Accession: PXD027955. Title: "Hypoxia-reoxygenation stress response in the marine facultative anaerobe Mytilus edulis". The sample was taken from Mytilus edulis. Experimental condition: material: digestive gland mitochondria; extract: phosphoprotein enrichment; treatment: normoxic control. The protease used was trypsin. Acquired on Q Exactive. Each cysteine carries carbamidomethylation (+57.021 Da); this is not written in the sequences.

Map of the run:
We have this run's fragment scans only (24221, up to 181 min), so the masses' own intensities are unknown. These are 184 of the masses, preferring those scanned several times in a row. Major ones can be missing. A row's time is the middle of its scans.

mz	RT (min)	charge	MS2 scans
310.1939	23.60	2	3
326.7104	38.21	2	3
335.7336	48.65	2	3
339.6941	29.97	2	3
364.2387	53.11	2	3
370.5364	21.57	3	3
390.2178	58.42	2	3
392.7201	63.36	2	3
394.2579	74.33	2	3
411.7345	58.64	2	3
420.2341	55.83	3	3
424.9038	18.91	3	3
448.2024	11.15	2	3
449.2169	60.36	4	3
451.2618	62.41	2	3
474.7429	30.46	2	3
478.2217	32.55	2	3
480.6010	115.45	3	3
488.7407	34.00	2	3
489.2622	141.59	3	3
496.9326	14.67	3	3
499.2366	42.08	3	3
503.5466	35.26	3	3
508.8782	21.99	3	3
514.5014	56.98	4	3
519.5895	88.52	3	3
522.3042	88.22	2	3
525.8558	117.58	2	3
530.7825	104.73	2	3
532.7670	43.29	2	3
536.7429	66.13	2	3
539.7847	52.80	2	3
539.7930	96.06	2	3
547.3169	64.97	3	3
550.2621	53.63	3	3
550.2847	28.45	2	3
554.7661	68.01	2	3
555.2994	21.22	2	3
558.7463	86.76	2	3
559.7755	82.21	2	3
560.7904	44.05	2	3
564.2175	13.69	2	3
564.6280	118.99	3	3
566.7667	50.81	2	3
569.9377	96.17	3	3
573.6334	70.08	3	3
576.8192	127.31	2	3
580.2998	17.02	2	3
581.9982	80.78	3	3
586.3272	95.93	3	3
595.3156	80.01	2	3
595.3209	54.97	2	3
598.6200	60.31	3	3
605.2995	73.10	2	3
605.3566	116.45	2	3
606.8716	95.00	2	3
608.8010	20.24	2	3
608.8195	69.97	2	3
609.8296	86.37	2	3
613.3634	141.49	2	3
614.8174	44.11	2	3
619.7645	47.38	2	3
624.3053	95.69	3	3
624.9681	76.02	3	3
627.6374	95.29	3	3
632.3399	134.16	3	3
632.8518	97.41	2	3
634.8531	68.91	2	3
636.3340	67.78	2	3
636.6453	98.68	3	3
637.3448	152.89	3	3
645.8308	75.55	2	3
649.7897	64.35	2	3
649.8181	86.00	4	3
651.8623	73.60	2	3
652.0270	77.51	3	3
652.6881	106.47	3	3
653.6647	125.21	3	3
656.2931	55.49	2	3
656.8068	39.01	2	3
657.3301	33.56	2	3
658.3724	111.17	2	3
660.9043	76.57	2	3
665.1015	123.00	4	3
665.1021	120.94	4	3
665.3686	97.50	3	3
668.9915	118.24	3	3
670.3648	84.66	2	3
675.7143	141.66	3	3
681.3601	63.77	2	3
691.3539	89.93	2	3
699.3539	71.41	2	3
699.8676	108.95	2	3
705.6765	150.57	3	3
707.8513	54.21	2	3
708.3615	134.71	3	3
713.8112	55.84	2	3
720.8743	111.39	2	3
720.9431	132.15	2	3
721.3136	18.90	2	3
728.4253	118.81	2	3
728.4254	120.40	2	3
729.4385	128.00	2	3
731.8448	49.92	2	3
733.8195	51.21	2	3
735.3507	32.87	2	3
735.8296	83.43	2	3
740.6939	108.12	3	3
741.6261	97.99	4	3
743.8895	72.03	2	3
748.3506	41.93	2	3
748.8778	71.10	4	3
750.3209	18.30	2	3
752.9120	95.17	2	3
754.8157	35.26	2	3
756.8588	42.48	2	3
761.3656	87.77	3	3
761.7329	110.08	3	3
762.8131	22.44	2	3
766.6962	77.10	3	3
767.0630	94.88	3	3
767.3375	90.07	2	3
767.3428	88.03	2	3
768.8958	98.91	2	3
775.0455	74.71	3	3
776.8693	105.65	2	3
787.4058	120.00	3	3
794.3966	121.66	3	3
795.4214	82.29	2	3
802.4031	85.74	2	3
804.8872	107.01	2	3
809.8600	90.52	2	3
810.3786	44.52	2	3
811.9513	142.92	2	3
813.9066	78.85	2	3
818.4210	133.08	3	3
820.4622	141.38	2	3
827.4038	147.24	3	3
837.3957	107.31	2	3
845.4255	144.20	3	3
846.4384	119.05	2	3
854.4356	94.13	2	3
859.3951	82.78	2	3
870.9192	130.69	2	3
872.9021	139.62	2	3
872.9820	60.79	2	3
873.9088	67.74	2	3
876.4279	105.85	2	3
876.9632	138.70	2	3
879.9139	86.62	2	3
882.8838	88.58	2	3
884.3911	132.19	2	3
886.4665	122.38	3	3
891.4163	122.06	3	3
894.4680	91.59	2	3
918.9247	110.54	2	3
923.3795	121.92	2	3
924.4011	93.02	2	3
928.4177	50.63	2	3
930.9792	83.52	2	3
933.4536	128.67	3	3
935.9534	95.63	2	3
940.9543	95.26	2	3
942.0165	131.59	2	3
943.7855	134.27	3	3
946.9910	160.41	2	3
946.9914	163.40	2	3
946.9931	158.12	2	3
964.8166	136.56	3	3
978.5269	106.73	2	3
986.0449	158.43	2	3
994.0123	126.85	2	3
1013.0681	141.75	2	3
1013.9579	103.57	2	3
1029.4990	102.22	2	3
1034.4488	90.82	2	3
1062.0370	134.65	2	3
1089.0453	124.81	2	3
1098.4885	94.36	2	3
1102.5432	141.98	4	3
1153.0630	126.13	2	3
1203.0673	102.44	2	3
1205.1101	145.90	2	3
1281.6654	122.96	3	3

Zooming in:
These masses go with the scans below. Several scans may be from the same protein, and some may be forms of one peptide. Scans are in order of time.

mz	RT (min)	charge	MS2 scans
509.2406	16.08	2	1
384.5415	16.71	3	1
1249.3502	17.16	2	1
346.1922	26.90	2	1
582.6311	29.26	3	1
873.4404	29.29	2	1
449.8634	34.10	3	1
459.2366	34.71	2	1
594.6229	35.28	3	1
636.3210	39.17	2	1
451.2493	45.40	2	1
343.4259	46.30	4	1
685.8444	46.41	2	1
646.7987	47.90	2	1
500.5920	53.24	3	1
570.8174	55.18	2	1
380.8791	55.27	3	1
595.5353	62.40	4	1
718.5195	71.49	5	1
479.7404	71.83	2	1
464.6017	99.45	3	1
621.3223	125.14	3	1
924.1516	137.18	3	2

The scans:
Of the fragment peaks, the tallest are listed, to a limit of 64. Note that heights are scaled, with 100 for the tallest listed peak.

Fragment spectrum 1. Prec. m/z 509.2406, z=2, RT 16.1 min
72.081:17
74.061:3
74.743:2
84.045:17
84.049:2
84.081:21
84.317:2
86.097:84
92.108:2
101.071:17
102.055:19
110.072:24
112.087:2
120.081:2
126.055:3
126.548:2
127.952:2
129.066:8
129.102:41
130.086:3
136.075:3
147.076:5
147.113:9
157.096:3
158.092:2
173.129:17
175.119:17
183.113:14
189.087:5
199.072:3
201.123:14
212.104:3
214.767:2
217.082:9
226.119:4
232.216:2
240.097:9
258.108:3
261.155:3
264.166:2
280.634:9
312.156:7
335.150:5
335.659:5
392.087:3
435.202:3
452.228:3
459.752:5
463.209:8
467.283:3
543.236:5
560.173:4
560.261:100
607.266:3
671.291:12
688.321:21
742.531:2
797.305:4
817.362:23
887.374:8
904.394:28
Peak labels: 175.119 y(1) +R, 335.150 y(2) +C, 463.209 y(3) +Q, 560.261 y(4) +P, 280.634 y(4)^2, 688.321 y(5) +Q, 817.362 y(6) +E, 904.394 y(7) +S, 201.123 b(2) +LS, 158.092 y(1)-NH3, 543.236 y(4)-NH3, 671.291 y(5)-NH3, 887.374 y(7)-NH3, 183.113 b(2)-H2O, 312.156 b(3)-H2O, 173.129 a(2), 189.087 int(SE-CO), 199.072 int(SE-H2O), 217.082 int(SE), 226.119 int(QP), 240.097 int(EQ-H2O), 258.108 int(EQ), 84.045 Imm-E-H2O, 86.097 Imm-L/I, 101.071 Imm-Q, 102.055 Imm-E, 112.087 Imm-R-NH3
ID: LSEQPQCR
Reliability: firm, 99%
Also possible: none
From: GLG1 (MEDL_68491, A0A8S3VGQ8)

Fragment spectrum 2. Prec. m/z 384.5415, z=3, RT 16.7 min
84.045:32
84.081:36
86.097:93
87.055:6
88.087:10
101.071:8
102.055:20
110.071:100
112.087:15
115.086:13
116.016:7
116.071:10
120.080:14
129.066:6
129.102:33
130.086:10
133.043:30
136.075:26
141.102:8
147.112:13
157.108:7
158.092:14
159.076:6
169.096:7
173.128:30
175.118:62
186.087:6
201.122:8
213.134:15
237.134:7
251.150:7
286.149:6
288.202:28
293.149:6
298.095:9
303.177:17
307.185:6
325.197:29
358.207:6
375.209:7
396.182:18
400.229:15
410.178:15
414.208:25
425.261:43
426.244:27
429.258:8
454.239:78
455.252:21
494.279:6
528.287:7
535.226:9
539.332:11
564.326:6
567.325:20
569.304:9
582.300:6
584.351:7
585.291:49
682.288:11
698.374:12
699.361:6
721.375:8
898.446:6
Peak labels: 175.118 y(1) +R, 288.202 y(2) +L, 425.261 y(3) +H, 213.134 y(3)^2, 585.291 y(4) +C, 293.149 y(4)^2, 698.374 y(5) +I, 414.208 y(6)^2 +E, 898.446 y(7) +A, 325.197 b(3) +RPA, 454.239 b(4) +E, 567.325 b(5) +I, 157.108 y(1)-H2O, 158.092 y(1)-NH3, 237.134 b(2)-NH3, 307.185 b(3)-H2O, 426.244 a(4), 539.332 a(5), 141.102 int(PA-CO), 169.096 int(PA), 251.150 int(HL), 298.095 int(CH), 84.045 Imm-E-H2O, 86.097 Imm-L/I, 102.055 Imm-E, 110.071 Imm-H, 112.087 Imm-R-NH3, 133.043 Imm-C(cam)
ID: RPAEICHLR
Reliability: firm, 99%
Also possible: none
From: Large ribosomal subunit protein uL22m (MEDL_26689, A0A8S3S2Q0)

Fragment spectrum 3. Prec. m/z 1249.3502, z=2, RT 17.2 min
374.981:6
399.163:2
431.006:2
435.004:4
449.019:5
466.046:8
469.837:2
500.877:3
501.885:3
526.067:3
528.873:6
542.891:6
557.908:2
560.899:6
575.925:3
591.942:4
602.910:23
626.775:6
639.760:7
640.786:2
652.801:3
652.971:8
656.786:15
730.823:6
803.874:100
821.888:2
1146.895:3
Peak labels: no ion series assigned
ID: none found

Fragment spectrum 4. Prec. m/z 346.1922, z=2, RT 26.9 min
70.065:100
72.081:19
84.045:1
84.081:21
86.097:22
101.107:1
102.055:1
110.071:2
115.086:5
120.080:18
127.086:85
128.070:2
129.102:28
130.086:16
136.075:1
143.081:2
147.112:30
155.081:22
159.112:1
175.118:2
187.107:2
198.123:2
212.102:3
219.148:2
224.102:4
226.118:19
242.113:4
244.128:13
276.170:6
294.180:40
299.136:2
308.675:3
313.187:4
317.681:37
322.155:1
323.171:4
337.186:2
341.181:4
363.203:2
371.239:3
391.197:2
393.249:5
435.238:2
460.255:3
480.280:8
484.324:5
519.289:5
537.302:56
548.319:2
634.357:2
Peak labels: 147.112 y(1) +K, 294.180 y(2) +F, 393.249 y(3) +V, 480.280 y(4) +S, 537.302 y(5) +G, 634.357 y(6) +P, 317.681 y(6)^2, 155.081 b(2) +GP, 212.102 b(3) +G, 299.136 b(4) +S, 129.102 y(1)-H2O, 130.086 y(1)-NH3, 276.170 y(2)-H2O, 519.289 y(5)-H2O, 308.675 y(6)-H2O^2, 127.086 a(2), 337.186 precursor-H2O^2, 159.112 int(SV-CO), 187.107 int(SV), 224.102 int(PGS-H2O), 226.118 int(GSV-H2O), 242.113 int(PGS), 244.128 int(GSV), 341.181 int(PGSV), 391.197 int(GSVF), 70.065 Imm-P, 72.081 Imm-V, 84.081 Imm-K-NH3, 101.107 Imm-K, 120.080 Imm-F
ID: GPGSVFK
Reliability: firm, 99%
Also possible: none
From: Large ribosomal subunit protein uL2 (MEDL_49467, A0A8S3TTY1)

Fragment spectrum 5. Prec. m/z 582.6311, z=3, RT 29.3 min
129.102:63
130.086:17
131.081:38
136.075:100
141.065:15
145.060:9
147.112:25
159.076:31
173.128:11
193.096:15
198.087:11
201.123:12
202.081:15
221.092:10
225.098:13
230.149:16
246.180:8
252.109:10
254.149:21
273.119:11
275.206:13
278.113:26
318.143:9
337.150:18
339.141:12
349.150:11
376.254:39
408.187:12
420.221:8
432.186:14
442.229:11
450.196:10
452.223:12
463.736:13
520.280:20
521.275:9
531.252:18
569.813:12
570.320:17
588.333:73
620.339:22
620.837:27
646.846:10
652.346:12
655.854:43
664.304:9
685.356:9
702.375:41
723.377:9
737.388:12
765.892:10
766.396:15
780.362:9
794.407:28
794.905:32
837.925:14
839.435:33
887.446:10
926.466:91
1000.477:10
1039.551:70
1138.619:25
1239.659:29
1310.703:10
Peak labels: 147.112 y(1) +K, 275.206 y(2) +K, 376.254 y(3) +T, 588.333 y(5) +PD, 702.375 y(6) +N, 839.435 y(7) +H, 420.221 y(7)^2, 926.466 y(8) +S, 463.736 y(8)^2, 1039.551 y(9) +I, 520.280 y(9)^2, 1138.619 y(10) +V, 569.813 y(10)^2, 1239.659 y(11) +T, 620.339 y(11)^2, 1310.703 y(12) +A, 655.854 y(12)^2, 737.388 y(13)^2 +Y, 765.892 y(14)^2 +G, 794.407 y(15)^2 +G, 837.925 y(16)^2 +S, 159.076 b(2) +AS, 273.119 b(4) +GG, 129.102 y(1)-H2O, 130.086 y(1)-NH3, 570.320 y(5)-H2O, 685.356 y(6)-NH3, 646.846 y(12)-H2O^2, 141.065 b(2)-H2O, 198.087 b(3)-H2O, 131.081 a(2), 145.060 int(SG), 173.128 int(TV-CO), 193.096 int(GY-CO), 201.123 int(TV), 202.081 int(SGG), 221.092 int(GY), 225.098 int(SH), 230.149 int(TK), 252.109 int(HN), 278.113 int(GGY), 339.141 int(SHN), 349.150 int(GGYA), 442.229 int(PDTK), 452.223 int(ISHN), 136.075 Imm-Y, 620.837 y(11)^2+i, 766.396 y(14)^2+i, 794.905 y(15)^2+i
ID: ASGGYATVISHNPDTKK
Reliability: firm, 99%
Also possible: none
From: Large ribosomal subunit protein uL2 (MEDL_49467, A0A8S3TTY1)

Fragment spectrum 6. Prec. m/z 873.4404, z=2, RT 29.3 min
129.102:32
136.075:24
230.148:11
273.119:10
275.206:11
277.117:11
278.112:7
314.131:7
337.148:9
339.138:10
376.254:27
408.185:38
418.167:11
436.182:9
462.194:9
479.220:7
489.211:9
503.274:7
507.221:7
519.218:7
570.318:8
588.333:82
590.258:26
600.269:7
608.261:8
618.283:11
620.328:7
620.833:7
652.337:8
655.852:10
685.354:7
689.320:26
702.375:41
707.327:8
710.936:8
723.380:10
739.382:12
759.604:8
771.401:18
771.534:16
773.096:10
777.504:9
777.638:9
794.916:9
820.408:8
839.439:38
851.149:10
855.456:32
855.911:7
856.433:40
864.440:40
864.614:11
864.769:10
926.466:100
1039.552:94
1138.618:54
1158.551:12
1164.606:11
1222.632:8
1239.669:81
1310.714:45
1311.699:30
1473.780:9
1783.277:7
The same neutral mass as scan 5, in a different charge state and at about the same time. The peaks in common include that scan's y(7), y(8), y(9), y(10), y(11), y(11)^2, y(12) and y(12)^2.
Peak labels: 275.206 y(2) +KK, 376.254 y(3) +T, 588.333 y(5) +PD, 702.375 y(6) +N, 839.439 y(7) +H, 926.466 y(8) +S, 1039.552 y(9) +I, 1138.618 y(10) +V, 1239.669 y(11) +T, 620.328 y(11)^2, 1310.714 y(12) +A, 655.852 y(12)^2, 1473.780 y(13) +Y, 273.119 b(4), 436.182 b(5) +Y, 507.221 b(6) +A, 608.261 b(7) +T, 707.327 b(8) +V, 820.408 b(9) +I, 1158.551 b(12) +SHN, 129.102 y(1)-H2O, 570.318 y(5)-H2O, 685.354 y(6)-NH3, 1222.632 y(11)-NH3, 418.167 b(5)-H2O, 489.211 b(6)-H2O, 590.258 b(7)-H2O, 689.320 b(8)-H2O, 408.185 a(5), 864.440 precursor-H2O^2, 230.148 int(TK), 278.112 int(GGY), 314.131 int(PDT), 339.138 int(SHN), 136.075 Imm-Y, 620.833 y(11)^2+i
ID: ASGGYATVISHNPDTKK
Reliability: firm, 99%
Also possible: none
From: Large ribosomal subunit protein uL2 (MEDL_49467, A0A8S3TTY1)

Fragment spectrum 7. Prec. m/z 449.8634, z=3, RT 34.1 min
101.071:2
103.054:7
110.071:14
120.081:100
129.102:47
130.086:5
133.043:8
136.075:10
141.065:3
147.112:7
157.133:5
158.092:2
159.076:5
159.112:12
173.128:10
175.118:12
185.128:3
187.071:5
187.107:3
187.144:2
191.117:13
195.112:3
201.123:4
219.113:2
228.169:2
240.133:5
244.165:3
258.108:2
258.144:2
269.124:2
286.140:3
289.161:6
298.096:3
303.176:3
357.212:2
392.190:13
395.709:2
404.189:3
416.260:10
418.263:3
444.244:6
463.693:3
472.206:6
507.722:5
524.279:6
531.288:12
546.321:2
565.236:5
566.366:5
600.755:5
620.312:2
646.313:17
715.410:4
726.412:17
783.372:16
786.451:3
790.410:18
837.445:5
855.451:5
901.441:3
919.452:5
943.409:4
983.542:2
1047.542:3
Peak labels: 175.118 y(1) +R, 303.176 y(2) +Q, 416.260 y(3) +I, 531.288 y(4) +D, 646.313 y(5) +D, 783.372 y(6) +H, 392.190 y(6)^2, 943.409 y(7) +C, 472.206 y(7)^2, 507.722 y(8)^2 +A, 565.236 y(9)^2 +D, 600.755 y(10)^2 +A, 219.113 b(2) +FA, 158.092 y(1)-NH3, 463.693 y(7)-NH3^2, 191.117 a(2), 159.076 int(AD-CO), 187.071 int(AD), 258.108 int(ADA), 298.096 int(CH), 101.071 Imm-Q, 110.071 Imm-H, 120.081 Imm-F, 133.043 Imm-C(cam)
ID: FADACHDDIQR
Reliability: firm, 99%
Also possible: none
From: GLG1 (MEDL_68491, A0A8S3VGQ8)
Apparently also in the isolation window: ISVKEPM[Oxidation]QTGIK [z=3] - 147.112 y(1), 201.123 b(2), 418.263 y(4), 546.321 y(5), 790.410 y(7), 919.452 y(8), 1047.542 y(9)

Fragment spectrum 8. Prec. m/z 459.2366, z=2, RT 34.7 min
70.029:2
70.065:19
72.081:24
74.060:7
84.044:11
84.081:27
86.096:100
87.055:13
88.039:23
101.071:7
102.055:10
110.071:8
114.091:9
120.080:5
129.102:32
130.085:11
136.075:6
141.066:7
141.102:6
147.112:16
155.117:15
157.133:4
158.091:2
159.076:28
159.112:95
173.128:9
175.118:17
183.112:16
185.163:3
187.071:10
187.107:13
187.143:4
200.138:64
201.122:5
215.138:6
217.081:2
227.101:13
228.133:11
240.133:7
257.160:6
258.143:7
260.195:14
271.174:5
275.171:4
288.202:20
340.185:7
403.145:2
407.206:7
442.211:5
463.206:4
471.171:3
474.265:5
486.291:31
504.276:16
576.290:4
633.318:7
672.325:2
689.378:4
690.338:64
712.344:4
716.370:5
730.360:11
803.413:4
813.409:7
Peak labels: 175.118 y(1) +R, 288.202 y(2) +I, 504.276 y(4) +SE, 633.318 y(5) +E, 690.338 y(6) +G, 228.133 b(2) +NL, 158.091 y(1)-NH3, 271.174 y(2)-NH3, 672.325 y(6)-H2O, 87.055 a(1), 200.138 a(2), 257.160 a(3), 403.145 int(GESE), 84.044 Imm-E-H2O, 86.096 Imm-L/I, 102.055 Imm-E
ID: NLGESEIR
Reliability: good, 95%
Also possible: none
From: 26S proteasome non-ATPase regulatory subunit 6 (MEDL_13498, A0A8S3QT66)

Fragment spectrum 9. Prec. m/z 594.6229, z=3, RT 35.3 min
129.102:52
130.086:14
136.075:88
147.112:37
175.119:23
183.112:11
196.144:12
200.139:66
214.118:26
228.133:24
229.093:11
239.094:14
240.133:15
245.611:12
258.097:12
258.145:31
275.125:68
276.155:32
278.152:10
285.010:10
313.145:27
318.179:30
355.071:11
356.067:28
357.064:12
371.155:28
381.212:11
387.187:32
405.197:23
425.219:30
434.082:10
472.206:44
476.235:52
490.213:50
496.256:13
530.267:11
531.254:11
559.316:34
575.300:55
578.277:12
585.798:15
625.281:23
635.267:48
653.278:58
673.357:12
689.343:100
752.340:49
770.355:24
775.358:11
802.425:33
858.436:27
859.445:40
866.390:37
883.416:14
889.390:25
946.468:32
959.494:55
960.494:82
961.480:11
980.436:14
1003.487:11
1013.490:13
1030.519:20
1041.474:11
Peak labels: 147.112 y(1) +K, 276.155 y(2) +E, 405.197 y(3) +E, 476.235 y(4) +A, 575.300 y(5) +V, 689.343 y(6) +N, 802.425 y(7) +L, 1030.519 y(9) +NN, 275.125 b(2) +HH, 490.213 b(4) +NT, 245.611 b(4)^2, 653.278 b(5) +Y, 752.340 b(6) +V, 866.390 b(7) +N, 980.436 b(8) +N, 129.102 y(1)-H2O, 130.086 y(1)-NH3, 258.145 y(2)-H2O, 387.187 y(3)-H2O, 1013.490 y(9)-NH3, 371.155 b(3)-H2O, 472.206 b(4)-H2O, 635.267 b(5)-H2O, 625.281 a(5), 200.139 int(NL-CO), 214.118 int(VN), 228.133 int(NL), 229.093 int(NN), 136.075 Imm-Y
ID: HHNTYVNNLNVAEEK
Reliability: firm, 99%
Also possible: none
From: Superoxide dismutase (MEDL_36808, A0A8S3SYQ3)

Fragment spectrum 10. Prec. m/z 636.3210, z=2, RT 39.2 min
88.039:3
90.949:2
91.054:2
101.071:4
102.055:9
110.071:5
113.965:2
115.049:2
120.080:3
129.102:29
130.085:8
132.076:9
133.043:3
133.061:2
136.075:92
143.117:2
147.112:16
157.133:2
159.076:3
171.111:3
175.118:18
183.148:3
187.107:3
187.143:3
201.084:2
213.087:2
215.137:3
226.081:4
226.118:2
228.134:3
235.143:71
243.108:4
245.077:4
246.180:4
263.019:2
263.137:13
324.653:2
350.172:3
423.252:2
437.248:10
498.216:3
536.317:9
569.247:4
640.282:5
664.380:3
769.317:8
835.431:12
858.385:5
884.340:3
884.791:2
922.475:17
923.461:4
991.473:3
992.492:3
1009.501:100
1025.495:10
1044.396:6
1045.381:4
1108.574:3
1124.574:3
Peak labels: 175.118 y(1) +R, 437.248 y(3) +YV, 536.317 y(4) +V, 664.380 y(5) +Q, 835.431 y(7) +GN, 922.475 y(8) +S, 1009.501 y(9) +S, 1108.574 y(10) +V, 263.137 b(2) +YV, 350.172 b(3) +S, 992.492 y(9)-NH3, 235.143 a(2), 187.107 int(VS), 228.134 int(QV), 243.108 int(NQ), 101.071 Imm-Q, 136.075 Imm-Y
ID: YVSSGNQVYVR
Reliability: firm, 99%
Also possible: none
From: C1q domain-containing protein (MEDL_33985, A0A8S3SJS0)

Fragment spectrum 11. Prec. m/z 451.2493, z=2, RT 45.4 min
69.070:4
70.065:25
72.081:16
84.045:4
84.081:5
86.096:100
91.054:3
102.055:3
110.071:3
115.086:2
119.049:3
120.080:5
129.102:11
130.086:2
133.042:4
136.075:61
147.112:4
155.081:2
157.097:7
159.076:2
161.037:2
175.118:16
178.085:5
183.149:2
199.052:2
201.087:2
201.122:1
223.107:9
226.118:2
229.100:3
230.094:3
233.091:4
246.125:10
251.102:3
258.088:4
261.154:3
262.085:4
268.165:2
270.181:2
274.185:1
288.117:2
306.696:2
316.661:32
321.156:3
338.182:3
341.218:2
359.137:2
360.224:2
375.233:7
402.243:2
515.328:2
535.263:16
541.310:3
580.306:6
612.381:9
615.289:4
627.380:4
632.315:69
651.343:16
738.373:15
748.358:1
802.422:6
Peak labels: 175.118 y(1) +R, 274.185 y(2) +V, 375.233 y(3) +T, 535.263 y(4) +C, 632.315 y(5) +P, 316.661 y(5)^2, 802.422 y(7) +GI, 157.097 b(2) +VG, 270.181 b(3) +I, 615.289 y(5)-NH3, 129.102 a(2), 201.122 int(TV), 230.094 int(PC-CO), 258.088 int(PC), 262.085 int(CT), 268.165 int(GIP), 359.137 int(PCT), 70.065 Imm-P, 72.081 Imm-V, 86.096 Imm-L/I, 133.042 Imm-C(cam)
ID: VGIPCTVR
Reliability: firm, 99%
Also possible: none
From: SLC8A (MEDL_51639, A0A8S3U1S0)

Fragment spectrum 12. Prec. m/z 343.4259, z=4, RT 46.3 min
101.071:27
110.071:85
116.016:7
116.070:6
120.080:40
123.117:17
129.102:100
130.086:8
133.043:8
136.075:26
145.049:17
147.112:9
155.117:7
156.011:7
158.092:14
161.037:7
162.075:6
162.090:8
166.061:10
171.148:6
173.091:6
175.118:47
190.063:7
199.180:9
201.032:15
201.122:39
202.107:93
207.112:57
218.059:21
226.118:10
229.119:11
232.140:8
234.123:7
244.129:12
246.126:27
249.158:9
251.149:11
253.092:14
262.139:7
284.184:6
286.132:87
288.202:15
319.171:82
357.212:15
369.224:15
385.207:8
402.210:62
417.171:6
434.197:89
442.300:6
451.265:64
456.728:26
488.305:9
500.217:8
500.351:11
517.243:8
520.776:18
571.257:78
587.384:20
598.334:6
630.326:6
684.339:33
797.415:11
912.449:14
Peak labels: 175.118 y(1) +R, 232.140 y(2) +G, 319.171 y(3) +S, 434.197 y(4) +D, 571.257 y(5) +H, 286.132 y(5)^2, 684.339 y(6) +I, 912.449 y(8) +DI, 456.728 y(8)^2, 520.776 y(9)^2 +K, 218.059 b(2) +GC, 158.092 y(1)-NH3, 417.171 y(4)-NH3, 190.063 a(2), 201.122 int(DI-CO), 229.119 int(DI), 244.129 int(KD), 251.149 int(IH), 253.092 int(HD), 357.212 int(IKD), 517.243 int(CIKD), 110.071 Imm-H, 133.043 Imm-C(cam)
ID: GCIKDIIHDSGR
Reliability: firm, 99%
Also possible: none
From: Large ribosomal subunit protein uL2 (MEDL_49467, A0A8S3TTY1)

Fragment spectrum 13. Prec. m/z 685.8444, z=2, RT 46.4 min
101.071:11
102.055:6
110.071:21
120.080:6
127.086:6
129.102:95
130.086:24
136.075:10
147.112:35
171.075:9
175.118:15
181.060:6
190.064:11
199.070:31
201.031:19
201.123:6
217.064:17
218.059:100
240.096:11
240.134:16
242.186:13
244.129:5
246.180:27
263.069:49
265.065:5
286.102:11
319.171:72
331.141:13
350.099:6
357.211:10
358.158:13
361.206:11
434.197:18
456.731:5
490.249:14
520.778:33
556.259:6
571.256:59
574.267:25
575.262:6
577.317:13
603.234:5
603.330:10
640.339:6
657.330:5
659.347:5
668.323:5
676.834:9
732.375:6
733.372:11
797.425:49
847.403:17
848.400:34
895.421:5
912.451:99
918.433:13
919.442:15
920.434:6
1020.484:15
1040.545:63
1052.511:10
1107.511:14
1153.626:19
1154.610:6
Same neutral mass as scan 12, in a different charge state and at about the same time. Shared peaks include that scan's b(2), y(1), y(3), y(4), y(5), y(8), y(8)^2 and y(9)^2.
Peak labels: 175.118 y(1) +R, 319.171 y(3) +SG, 434.197 y(4) +D, 571.256 y(5) +H, 797.425 y(7) +II, 912.451 y(8) +D, 456.731 y(8)^2, 1040.545 y(9) +K, 520.778 y(9)^2, 1153.626 y(10) +I, 577.317 y(10)^2, 657.330 y(11)^2 +C, 218.059 b(2) +GC, 331.141 b(3) +I, 574.267 b(5) +KD, 1052.511 b(9), 895.421 y(8)-NH3, 556.259 b(5)-H2O, 190.064 a(2), 676.834 precursor-H2O^2, 242.186 int(IK), 244.129 int(KD), 357.211 int(IKD), 110.071 Imm-H
ID: GCIKDIIHDSGR
Reliability: firm, 99%
Also possible: none
From: Large ribosomal subunit protein uL2 (MEDL_49467, A0A8S3TTY1)

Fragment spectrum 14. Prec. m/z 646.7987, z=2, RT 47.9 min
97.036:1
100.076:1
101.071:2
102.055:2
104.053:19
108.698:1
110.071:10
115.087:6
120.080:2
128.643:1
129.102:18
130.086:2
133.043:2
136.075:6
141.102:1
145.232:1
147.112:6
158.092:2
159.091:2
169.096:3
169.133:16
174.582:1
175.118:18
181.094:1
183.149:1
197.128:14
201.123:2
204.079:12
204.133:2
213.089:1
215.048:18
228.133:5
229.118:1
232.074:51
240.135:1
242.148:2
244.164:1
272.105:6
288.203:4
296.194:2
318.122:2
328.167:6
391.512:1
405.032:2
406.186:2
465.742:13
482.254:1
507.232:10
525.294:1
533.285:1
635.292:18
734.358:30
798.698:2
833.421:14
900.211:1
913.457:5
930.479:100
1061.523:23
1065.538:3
Peak labels: 175.118 y(1) +R, 406.186 y(3) +AC, 507.232 y(4) +T, 635.292 y(5) +Q, 734.358 y(6) +V, 833.421 y(7) +V, 930.479 y(8) +P, 465.742 y(8)^2, 1061.523 y(9) +M, 232.074 b(2) +AC, 158.092 y(1)-NH3, 318.122 y(2)-NH3, 913.457 y(8)-NH3, 204.079 a(2), 169.133 int(PV-CO), 197.128 int(PV), 228.133 int(VQ), 296.194 int(PVV), 328.167 int(MPV), 101.071 Imm-Q, 104.053 Imm-M, 133.043 Imm-C(cam)
ID: ACMPVVQTACR
Reliability: firm, 99%
Also possible: none
From: GLG1 (MEDL_68491, A0A8S3VGQ8)

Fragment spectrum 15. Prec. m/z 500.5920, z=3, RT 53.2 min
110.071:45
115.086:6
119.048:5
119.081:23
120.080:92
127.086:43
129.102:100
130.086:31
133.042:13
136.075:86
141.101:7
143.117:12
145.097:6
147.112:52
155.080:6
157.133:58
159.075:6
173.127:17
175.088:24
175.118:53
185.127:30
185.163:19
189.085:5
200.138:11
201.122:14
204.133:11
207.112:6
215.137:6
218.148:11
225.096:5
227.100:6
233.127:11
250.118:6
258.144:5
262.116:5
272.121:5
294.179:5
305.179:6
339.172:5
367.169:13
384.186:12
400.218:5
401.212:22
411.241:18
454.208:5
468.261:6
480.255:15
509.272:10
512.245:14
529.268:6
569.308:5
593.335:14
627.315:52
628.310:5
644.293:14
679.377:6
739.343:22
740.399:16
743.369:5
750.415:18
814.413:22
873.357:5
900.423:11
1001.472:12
Peak labels: 175.118 y(1) +R, 411.241 y(3) +HV, 627.315 y(5) +SE, 740.399 y(6) +L, 900.423 y(7) +C, 1001.472 y(8) +T, 400.218 b(4), 110.071 Imm-H, 133.042 Imm-C(cam)
ID: KGDVVTCLSEHVR
Reliability: firm, 99%
Also possible: none
From: GLG1 (MEDL_68491, A0A8S3VGQ8)

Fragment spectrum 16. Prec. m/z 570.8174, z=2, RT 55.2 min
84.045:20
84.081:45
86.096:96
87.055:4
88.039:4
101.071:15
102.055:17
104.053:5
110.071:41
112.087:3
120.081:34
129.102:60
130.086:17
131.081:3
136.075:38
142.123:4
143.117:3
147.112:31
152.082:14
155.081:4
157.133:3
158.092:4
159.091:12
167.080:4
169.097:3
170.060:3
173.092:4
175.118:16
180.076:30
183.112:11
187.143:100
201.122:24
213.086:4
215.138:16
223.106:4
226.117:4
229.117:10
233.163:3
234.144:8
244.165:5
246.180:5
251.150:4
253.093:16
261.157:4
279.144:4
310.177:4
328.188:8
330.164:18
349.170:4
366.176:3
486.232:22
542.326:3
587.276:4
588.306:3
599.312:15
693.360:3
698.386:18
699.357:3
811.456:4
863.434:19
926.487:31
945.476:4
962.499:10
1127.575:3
Peak labels: 147.112 y(1) +K, 234.144 y(2) +S, 349.170 y(3) +D, 486.232 y(4) +H, 599.312 y(5) +I, 698.386 y(6) +V, 811.456 y(7) +I, 926.487 y(8) +D, 215.138 b(2) +TI, 330.164 b(3) +D, 129.102 y(1)-H2O, 130.086 y(1)-NH3, 187.143 a(2), 201.122 int(ID-CO), 229.117 int(ID), 251.150 int(IH), 253.093 int(HD), 328.188 int(DIV), 366.176 int(IHD), 84.081 Imm-K-NH3, 86.096 Imm-L/I, 88.039 Imm-D, 110.071 Imm-H
ID: TIDIVIHDSK
Reliability: firm, 99%
Also possible: none
From: SLC8A (MEDL_51639, A0A8S3U1S0)

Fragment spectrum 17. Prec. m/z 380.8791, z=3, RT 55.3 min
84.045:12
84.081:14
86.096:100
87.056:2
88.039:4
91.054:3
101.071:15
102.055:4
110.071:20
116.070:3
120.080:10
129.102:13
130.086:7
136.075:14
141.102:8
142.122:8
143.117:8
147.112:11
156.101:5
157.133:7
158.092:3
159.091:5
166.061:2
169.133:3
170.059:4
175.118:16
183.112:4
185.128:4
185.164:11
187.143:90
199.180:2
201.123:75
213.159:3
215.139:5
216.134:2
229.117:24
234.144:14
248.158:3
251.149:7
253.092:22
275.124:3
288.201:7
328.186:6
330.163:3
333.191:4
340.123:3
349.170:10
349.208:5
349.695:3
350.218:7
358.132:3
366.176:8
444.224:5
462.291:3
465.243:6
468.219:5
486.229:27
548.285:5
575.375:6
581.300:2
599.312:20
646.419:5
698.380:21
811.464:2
Same neutral mass as scan 16, at another charge and at about the same time. Shared peaks include that scan's b(3), y(1), y(2), y(3), y(4), y(5), y(6) and y(7).
Peak labels: 147.112 y(1) +K, 234.144 y(2) +S, 349.170 y(3) +D, 486.229 y(4) +H, 599.312 y(5) +I, 698.380 y(6) +V, 349.695 y(6)^2, 811.464 y(7) +I, 215.139 b(2) +TI, 330.163 b(3) +D, 129.102 y(1)-H2O, 130.086 y(1)-NH3, 216.134 y(2)-H2O, 468.219 y(4)-H2O, 581.300 y(5)-H2O, 187.143 a(2), 185.164 int(IV-CO), 201.123 int(ID-CO), 213.159 int(IV), 229.117 int(ID), 251.149 int(IH), 253.092 int(HD), 328.186 int(DIV), 340.123 int(HDS), 350.218 int(VIH), 366.176 int(IHD), 465.243 int(VIHD), 84.081 Imm-K-NH3, 86.096 Imm-L/I, 88.039 Imm-D, 110.071 Imm-H
ID: TIDIVIHDSK
Reliability: firm, 99%
Also possible: none
From: SLC8A (MEDL_51639, A0A8S3U1S0)

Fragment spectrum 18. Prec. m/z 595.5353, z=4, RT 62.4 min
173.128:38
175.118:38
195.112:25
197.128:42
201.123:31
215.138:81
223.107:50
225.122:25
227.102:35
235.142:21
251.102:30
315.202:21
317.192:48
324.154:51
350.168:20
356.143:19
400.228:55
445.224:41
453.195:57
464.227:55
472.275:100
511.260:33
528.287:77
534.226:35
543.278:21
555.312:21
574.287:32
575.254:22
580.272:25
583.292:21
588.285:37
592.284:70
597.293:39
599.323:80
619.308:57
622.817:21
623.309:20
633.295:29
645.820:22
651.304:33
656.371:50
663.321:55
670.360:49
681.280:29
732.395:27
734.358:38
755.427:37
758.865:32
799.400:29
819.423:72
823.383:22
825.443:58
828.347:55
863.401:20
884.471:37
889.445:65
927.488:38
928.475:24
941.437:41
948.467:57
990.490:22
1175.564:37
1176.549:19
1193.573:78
Peak labels: 175.118 y(1) +R, 317.192 y(3) +AA, 464.227 y(4) +M[Oxidation], 592.284 y(5) +Q, 663.321 y(6) +A, 734.358 y(7) +A, 863.401 y(8) +E, 651.304 b(6), 1193.573 b(11), 597.293 b(11)^2, 645.820 b(12)^2 +P, 758.865 b(14)^2 +PE, 823.383 b(15)^2 +E, 400.228 y(4)-CH4SO, 528.287 y(5)-CH4SO, 575.254 y(5)-NH3, 599.323 y(6)-CH4SO, 670.360 y(7)-CH4SO, 799.400 y(8)-CH4SO, 225.122 b(2)-H2O, 534.226 b(5)-H2O, 633.295 b(6)-H2O, 1175.564 b(11)-H2O, 1176.549 b(11)-NH3, 588.285 b(11)-H2O^2, 215.138 a(2), 623.309 a(6), 324.154 int(PPE), 356.143 int(PEE), 453.195 int(PPEE)
ID: ELGHDVKDEGLPPEEAAQM[Oxidation]AAR
Reliability: good, 90%
Also possible: none
From: SLC8A (MEDL_51639, A0A8S3U1S0)
Apparently also in the isolation window: ELESIM[Oxidation]PEVK [z=2] - 472.275 y(4), 619.308 y(5), 732.395 y(6), 819.423 y(7), 948.467 y(8)

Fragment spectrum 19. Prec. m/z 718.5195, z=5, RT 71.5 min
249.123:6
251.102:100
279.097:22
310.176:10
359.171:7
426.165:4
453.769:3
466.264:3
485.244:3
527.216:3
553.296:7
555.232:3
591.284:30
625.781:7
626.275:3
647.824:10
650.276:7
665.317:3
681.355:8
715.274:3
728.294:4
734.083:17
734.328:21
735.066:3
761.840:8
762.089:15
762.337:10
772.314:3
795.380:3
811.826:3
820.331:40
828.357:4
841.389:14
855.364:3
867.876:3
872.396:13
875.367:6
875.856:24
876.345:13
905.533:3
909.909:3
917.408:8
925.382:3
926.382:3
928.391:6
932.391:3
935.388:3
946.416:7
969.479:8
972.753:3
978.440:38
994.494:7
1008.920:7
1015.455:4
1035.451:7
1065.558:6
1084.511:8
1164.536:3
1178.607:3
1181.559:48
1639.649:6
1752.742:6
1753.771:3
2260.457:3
Peak labels: 310.176 y(2) +YK, 466.264 y(4) +GV, 553.296 y(5) +S, 681.355 y(6) +Q, 841.389 y(7) +C, 969.479 y(8) +K, 485.244 y(8)^2, 1084.511 y(9) +D, 1181.559 y(10) +P, 591.284 y(10)^2, 647.824 y(11)^2 +I, 978.440 y(25)^3, 279.097 b(2) +DY, 426.165 b(3) +F, 527.216 b(4) +T, 1164.536 y(10)-NH3, 251.102 a(2), 249.123 int(FT), 715.274 int(PIDCND)
ID: DYFTQPSTCHEGRPIDCNDIPDKCQSGVYK isolated at M+1
Reliability: good, 85%
Also possible: none
From: Fibrinogen C-terminal domain-containing protein (MEDL_27823, A0A8S3S3W1)

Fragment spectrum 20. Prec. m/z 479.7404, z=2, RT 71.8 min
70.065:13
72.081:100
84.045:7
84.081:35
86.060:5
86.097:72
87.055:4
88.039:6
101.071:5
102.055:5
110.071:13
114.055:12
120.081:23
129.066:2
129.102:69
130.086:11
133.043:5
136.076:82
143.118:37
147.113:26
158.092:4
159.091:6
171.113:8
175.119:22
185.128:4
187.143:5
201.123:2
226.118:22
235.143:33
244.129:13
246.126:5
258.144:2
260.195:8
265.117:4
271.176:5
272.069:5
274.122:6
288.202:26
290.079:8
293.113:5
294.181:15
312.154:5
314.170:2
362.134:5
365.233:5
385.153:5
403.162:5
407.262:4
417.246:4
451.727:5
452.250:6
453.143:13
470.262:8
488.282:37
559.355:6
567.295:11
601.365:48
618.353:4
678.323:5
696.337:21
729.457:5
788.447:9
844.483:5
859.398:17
Peak labels: 147.113 y(1) +K, 294.181 y(2) +F, 407.262 y(3) +L, 567.295 y(4) +C, 696.337 y(5) +E, 859.398 y(6) +Y, 129.102 y(1)-H2O, 130.086 y(1)-NH3, 678.323 y(5)-H2O, 235.143 a(2), 246.126 int(CL-CO), 265.117 int(YE-CO), 272.069 int(EC-H2O), 274.122 int(CL), 290.079 int(EC), 293.113 int(YE), 385.153 int(ECL-H2O), 403.162 int(ECL), 453.143 int(YEC), 72.081 Imm-V, 84.045 Imm-E-H2O, 84.081 Imm-K-NH3, 86.097 Imm-L/I, 102.055 Imm-E, 120.081 Imm-F, 133.043 Imm-C(cam), 136.076 Imm-Y
ID: VYECLFK
Reliability: firm, 99%
Also possible: none
From: GLG1 (MEDL_68491, A0A8S3VGQ8)

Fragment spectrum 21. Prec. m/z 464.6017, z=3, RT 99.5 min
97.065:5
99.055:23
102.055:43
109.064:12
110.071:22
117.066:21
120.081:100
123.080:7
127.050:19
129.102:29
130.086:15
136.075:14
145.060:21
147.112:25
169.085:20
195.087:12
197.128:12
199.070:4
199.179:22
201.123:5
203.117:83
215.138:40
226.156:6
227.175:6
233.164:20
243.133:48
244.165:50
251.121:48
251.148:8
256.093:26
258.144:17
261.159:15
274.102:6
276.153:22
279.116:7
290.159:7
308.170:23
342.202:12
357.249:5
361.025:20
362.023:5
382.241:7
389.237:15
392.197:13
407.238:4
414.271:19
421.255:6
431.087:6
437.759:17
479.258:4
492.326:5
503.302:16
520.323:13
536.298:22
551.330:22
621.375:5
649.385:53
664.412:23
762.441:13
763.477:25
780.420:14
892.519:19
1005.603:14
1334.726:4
Peak labels: 147.112 y(1) +K, 244.165 y(2) +P, 357.249 y(3) +L, 414.271 y(4) +G, 551.330 y(5) +H, 664.412 y(6) +L, 763.477 y(7) +V, 382.241 y(7)^2, 892.519 y(8) +E, 1005.603 y(9) +L, 503.302 y(9)^2, 145.060 b(2) +GS, 274.102 b(3) +E, 129.102 y(1)-H2O, 130.086 y(1)-NH3, 226.156 y(2)-H2O, 437.759 y(8)-H2O^2, 127.050 b(2)-H2O, 256.093 b(3)-H2O, 117.066 a(2), 308.170 int(LHG), 342.202 int(LEV), 407.238 int(VLHG), 421.255 int(LHGL), 479.258 int(EVLH), 102.055 Imm-E, 110.071 Imm-H
ID: GSEILEVLHGLPK
Reliability: firm, 99%
Also possible: none
From: 26S proteasome non-ATPase regulatory subunit 6 (MEDL_13498, A0A8S3QT66)

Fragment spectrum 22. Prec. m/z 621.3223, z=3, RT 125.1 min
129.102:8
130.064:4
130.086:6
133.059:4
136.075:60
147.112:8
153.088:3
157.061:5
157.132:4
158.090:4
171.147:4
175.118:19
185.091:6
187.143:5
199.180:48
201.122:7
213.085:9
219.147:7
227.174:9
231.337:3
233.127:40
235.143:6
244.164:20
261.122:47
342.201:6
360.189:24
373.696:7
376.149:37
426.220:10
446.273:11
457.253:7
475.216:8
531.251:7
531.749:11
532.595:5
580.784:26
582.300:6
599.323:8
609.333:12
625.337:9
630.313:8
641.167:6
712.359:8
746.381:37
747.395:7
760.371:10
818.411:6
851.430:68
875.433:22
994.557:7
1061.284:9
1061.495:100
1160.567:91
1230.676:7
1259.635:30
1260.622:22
Peak labels: no ion series assigned
ID: unidentified
Seems to contain ions of: ILDPYVVGEEHYTVAR [z=3] - 175.118 y(1), 227.174 b(2), 342.201 b(3), 446.273 y(4), 609.333 y(5), 875.433 y(7), 1061.495 y(9), 1160.567 y(10), 1259.635 y(11)

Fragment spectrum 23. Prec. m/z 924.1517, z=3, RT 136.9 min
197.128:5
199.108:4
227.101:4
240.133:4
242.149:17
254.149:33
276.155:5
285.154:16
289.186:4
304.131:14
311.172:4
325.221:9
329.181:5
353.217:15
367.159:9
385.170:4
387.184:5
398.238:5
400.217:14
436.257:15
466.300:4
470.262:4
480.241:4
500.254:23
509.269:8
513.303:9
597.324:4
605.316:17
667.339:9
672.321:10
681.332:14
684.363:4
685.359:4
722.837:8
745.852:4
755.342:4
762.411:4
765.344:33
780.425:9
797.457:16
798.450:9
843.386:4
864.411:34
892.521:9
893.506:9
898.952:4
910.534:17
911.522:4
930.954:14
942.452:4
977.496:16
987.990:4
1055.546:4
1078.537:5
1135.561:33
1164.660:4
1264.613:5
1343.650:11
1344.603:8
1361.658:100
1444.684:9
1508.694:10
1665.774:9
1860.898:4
Peak labels: 276.155 y(2) +EK, 605.316 y(5) +SLE, 765.344 y(6) +C, 864.411 y(7) +V, 977.496 y(8) +I, 1078.537 y(9) +T, 1135.561 y(10) +G, 1264.613 y(11) +E, 1361.658 y(12) +P, 681.332 y(12)^2, 1508.694 y(13) +M[Oxidation], 1860.898 y(17), 930.954 y(17)^2, 400.217 b(4), 513.303 b(5) +I, 684.363 b(7) +GN, 797.457 b(8) +I, 910.534 b(9) +L, 387.184 y(3)-H2O, 480.241 y(8)-H2O^2, 1343.650 y(12)-H2O, 672.321 y(12)-H2O^2, 745.852 y(13)-H2O^2, 898.952 y(17)-CH4SO^2, 254.149 b(3)-H2O, 667.339 b(7)-NH3, 780.425 b(8)-NH3, 892.521 b(9)-H2O, 893.506 b(9)-NH3, 197.128 int(PV), 199.108 int(PE-CO), 227.101 int(PE), 242.149 int(LQ), 285.154 int(IGN), 304.131 int(GVM[Oxidation]), 311.172 int(SLQ-H2O), 329.181 int(SLQ), 353.217 int(PVGV), 385.170 int(PEGT), 398.238 int(IGNI), 500.254 int(PVGVM[Oxidation]), 597.324 int(PEGTIV)
ID: ASLQIGNILPVGVM[Oxidation]PEGTIVCSLEEK
Reliability: firm, 99%
Also possible: none
From: Large ribosomal subunit protein uL2 (MEDL_49467, A0A8S3TTY1)

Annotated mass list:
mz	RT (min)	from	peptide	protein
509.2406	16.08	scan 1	LSEQPQCR	GLG1 (A0A8S3VGQ8)
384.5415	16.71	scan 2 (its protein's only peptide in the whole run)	RPAEICHLR	Large ribosomal subunit protein uL22m (A0A8S3S2Q0) (rests on one peptide)
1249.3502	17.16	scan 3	no label	-
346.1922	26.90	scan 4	GPGSVFK	Large ribosomal subunit protein uL2 (A0A8S3TTY1)
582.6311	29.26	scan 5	ASGGYATVISHNPDTKK	Large ribosomal subunit protein uL2 (A0A8S3TTY1)
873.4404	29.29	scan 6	ASGGYATVISHNPDTKK	Large ribosomal subunit protein uL2 (A0A8S3TTY1)
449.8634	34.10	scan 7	FADACHDDIQR	GLG1 (A0A8S3VGQ8)
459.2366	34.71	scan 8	NLGESEIR	26S proteasome non-ATPase regulatory subunit 6 (A0A8S3QT66)
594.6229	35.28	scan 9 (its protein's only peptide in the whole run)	HHNTYVNNLNVAEEK	Superoxide dismutase (A0A8S3SYQ3) (rests on one peptide)
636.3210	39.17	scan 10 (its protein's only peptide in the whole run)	YVSSGNQVYVR	C1q domain-containing protein (A0A8S3SJS0) (rests on one peptide)
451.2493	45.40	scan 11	VGIPCTVR	SLC8A (A0A8S3U1S0)
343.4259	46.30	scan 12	GCIKDIIHDSGR	Large ribosomal subunit protein uL2 (A0A8S3TTY1)
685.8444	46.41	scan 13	GCIKDIIHDSGR	Large ribosomal subunit protein uL2 (A0A8S3TTY1)
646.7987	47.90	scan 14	ACMPVVQTACR	GLG1 (A0A8S3VGQ8)
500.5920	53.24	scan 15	KGDVVTCLSEHVR	GLG1 (A0A8S3VGQ8)
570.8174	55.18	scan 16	TIDIVIHDSK	SLC8A (A0A8S3U1S0)
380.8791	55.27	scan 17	TIDIVIHDSK	SLC8A (A0A8S3U1S0)
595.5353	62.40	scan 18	ELGHDVKDEGLPPEEAAQM[Oxidation]AAR	SLC8A (A0A8S3U1S0)
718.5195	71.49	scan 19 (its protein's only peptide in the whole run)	DYFTQPSTCHEGRPIDCNDIPDKCQSGVYK isolated at M+1	Fibrinogen C-terminal domain-containing protein (A0A8S3S3W1) (rests on one peptide)
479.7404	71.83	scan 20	VYECLFK	GLG1 (A0A8S3VGQ8)
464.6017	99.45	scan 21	GSEILEVLHGLPK	26S proteasome non-ATPase regulatory subunit 6 (A0A8S3QT66)
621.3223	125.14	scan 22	no label	-
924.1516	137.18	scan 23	ASLQIGNILPVGVM[Oxidation]PEGTIVCSLEEK	Large ribosomal subunit protein uL2 (A0A8S3TTY1)

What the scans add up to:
- Scans 1, 7, 14, 15 and 20: 5 peptides of GLG1 (MEDL_68491, A0A8S3VGQ8). These scans cover residues 228-235, 353-363, 442-448, 628-638 and 898-910 of its 1026 residues.
- Scans 4, 5, 6, 12, 13 and 23: 4 peptides of Large ribosomal subunit protein uL2 (MEDL_49467, A0A8S3TTY1). These scans cover residues 36-42, 68-79, 119-144 and 154-170 of its 285 residues.
- Scans 8 and 21: 2 peptides of 26S proteasome non-ATPase regulatory subunit 6 (MEDL_13498, A0A8S3QT66). These scans cover residues 94-101 and 243-255 of its 389 residues.
- Scans 11, 16, 17 and 18: 3 peptides of SLC8A (MEDL_51639, A0A8S3U1S0). These scans cover residues 223-244, 339-346 and 496-505 of its 762 residues.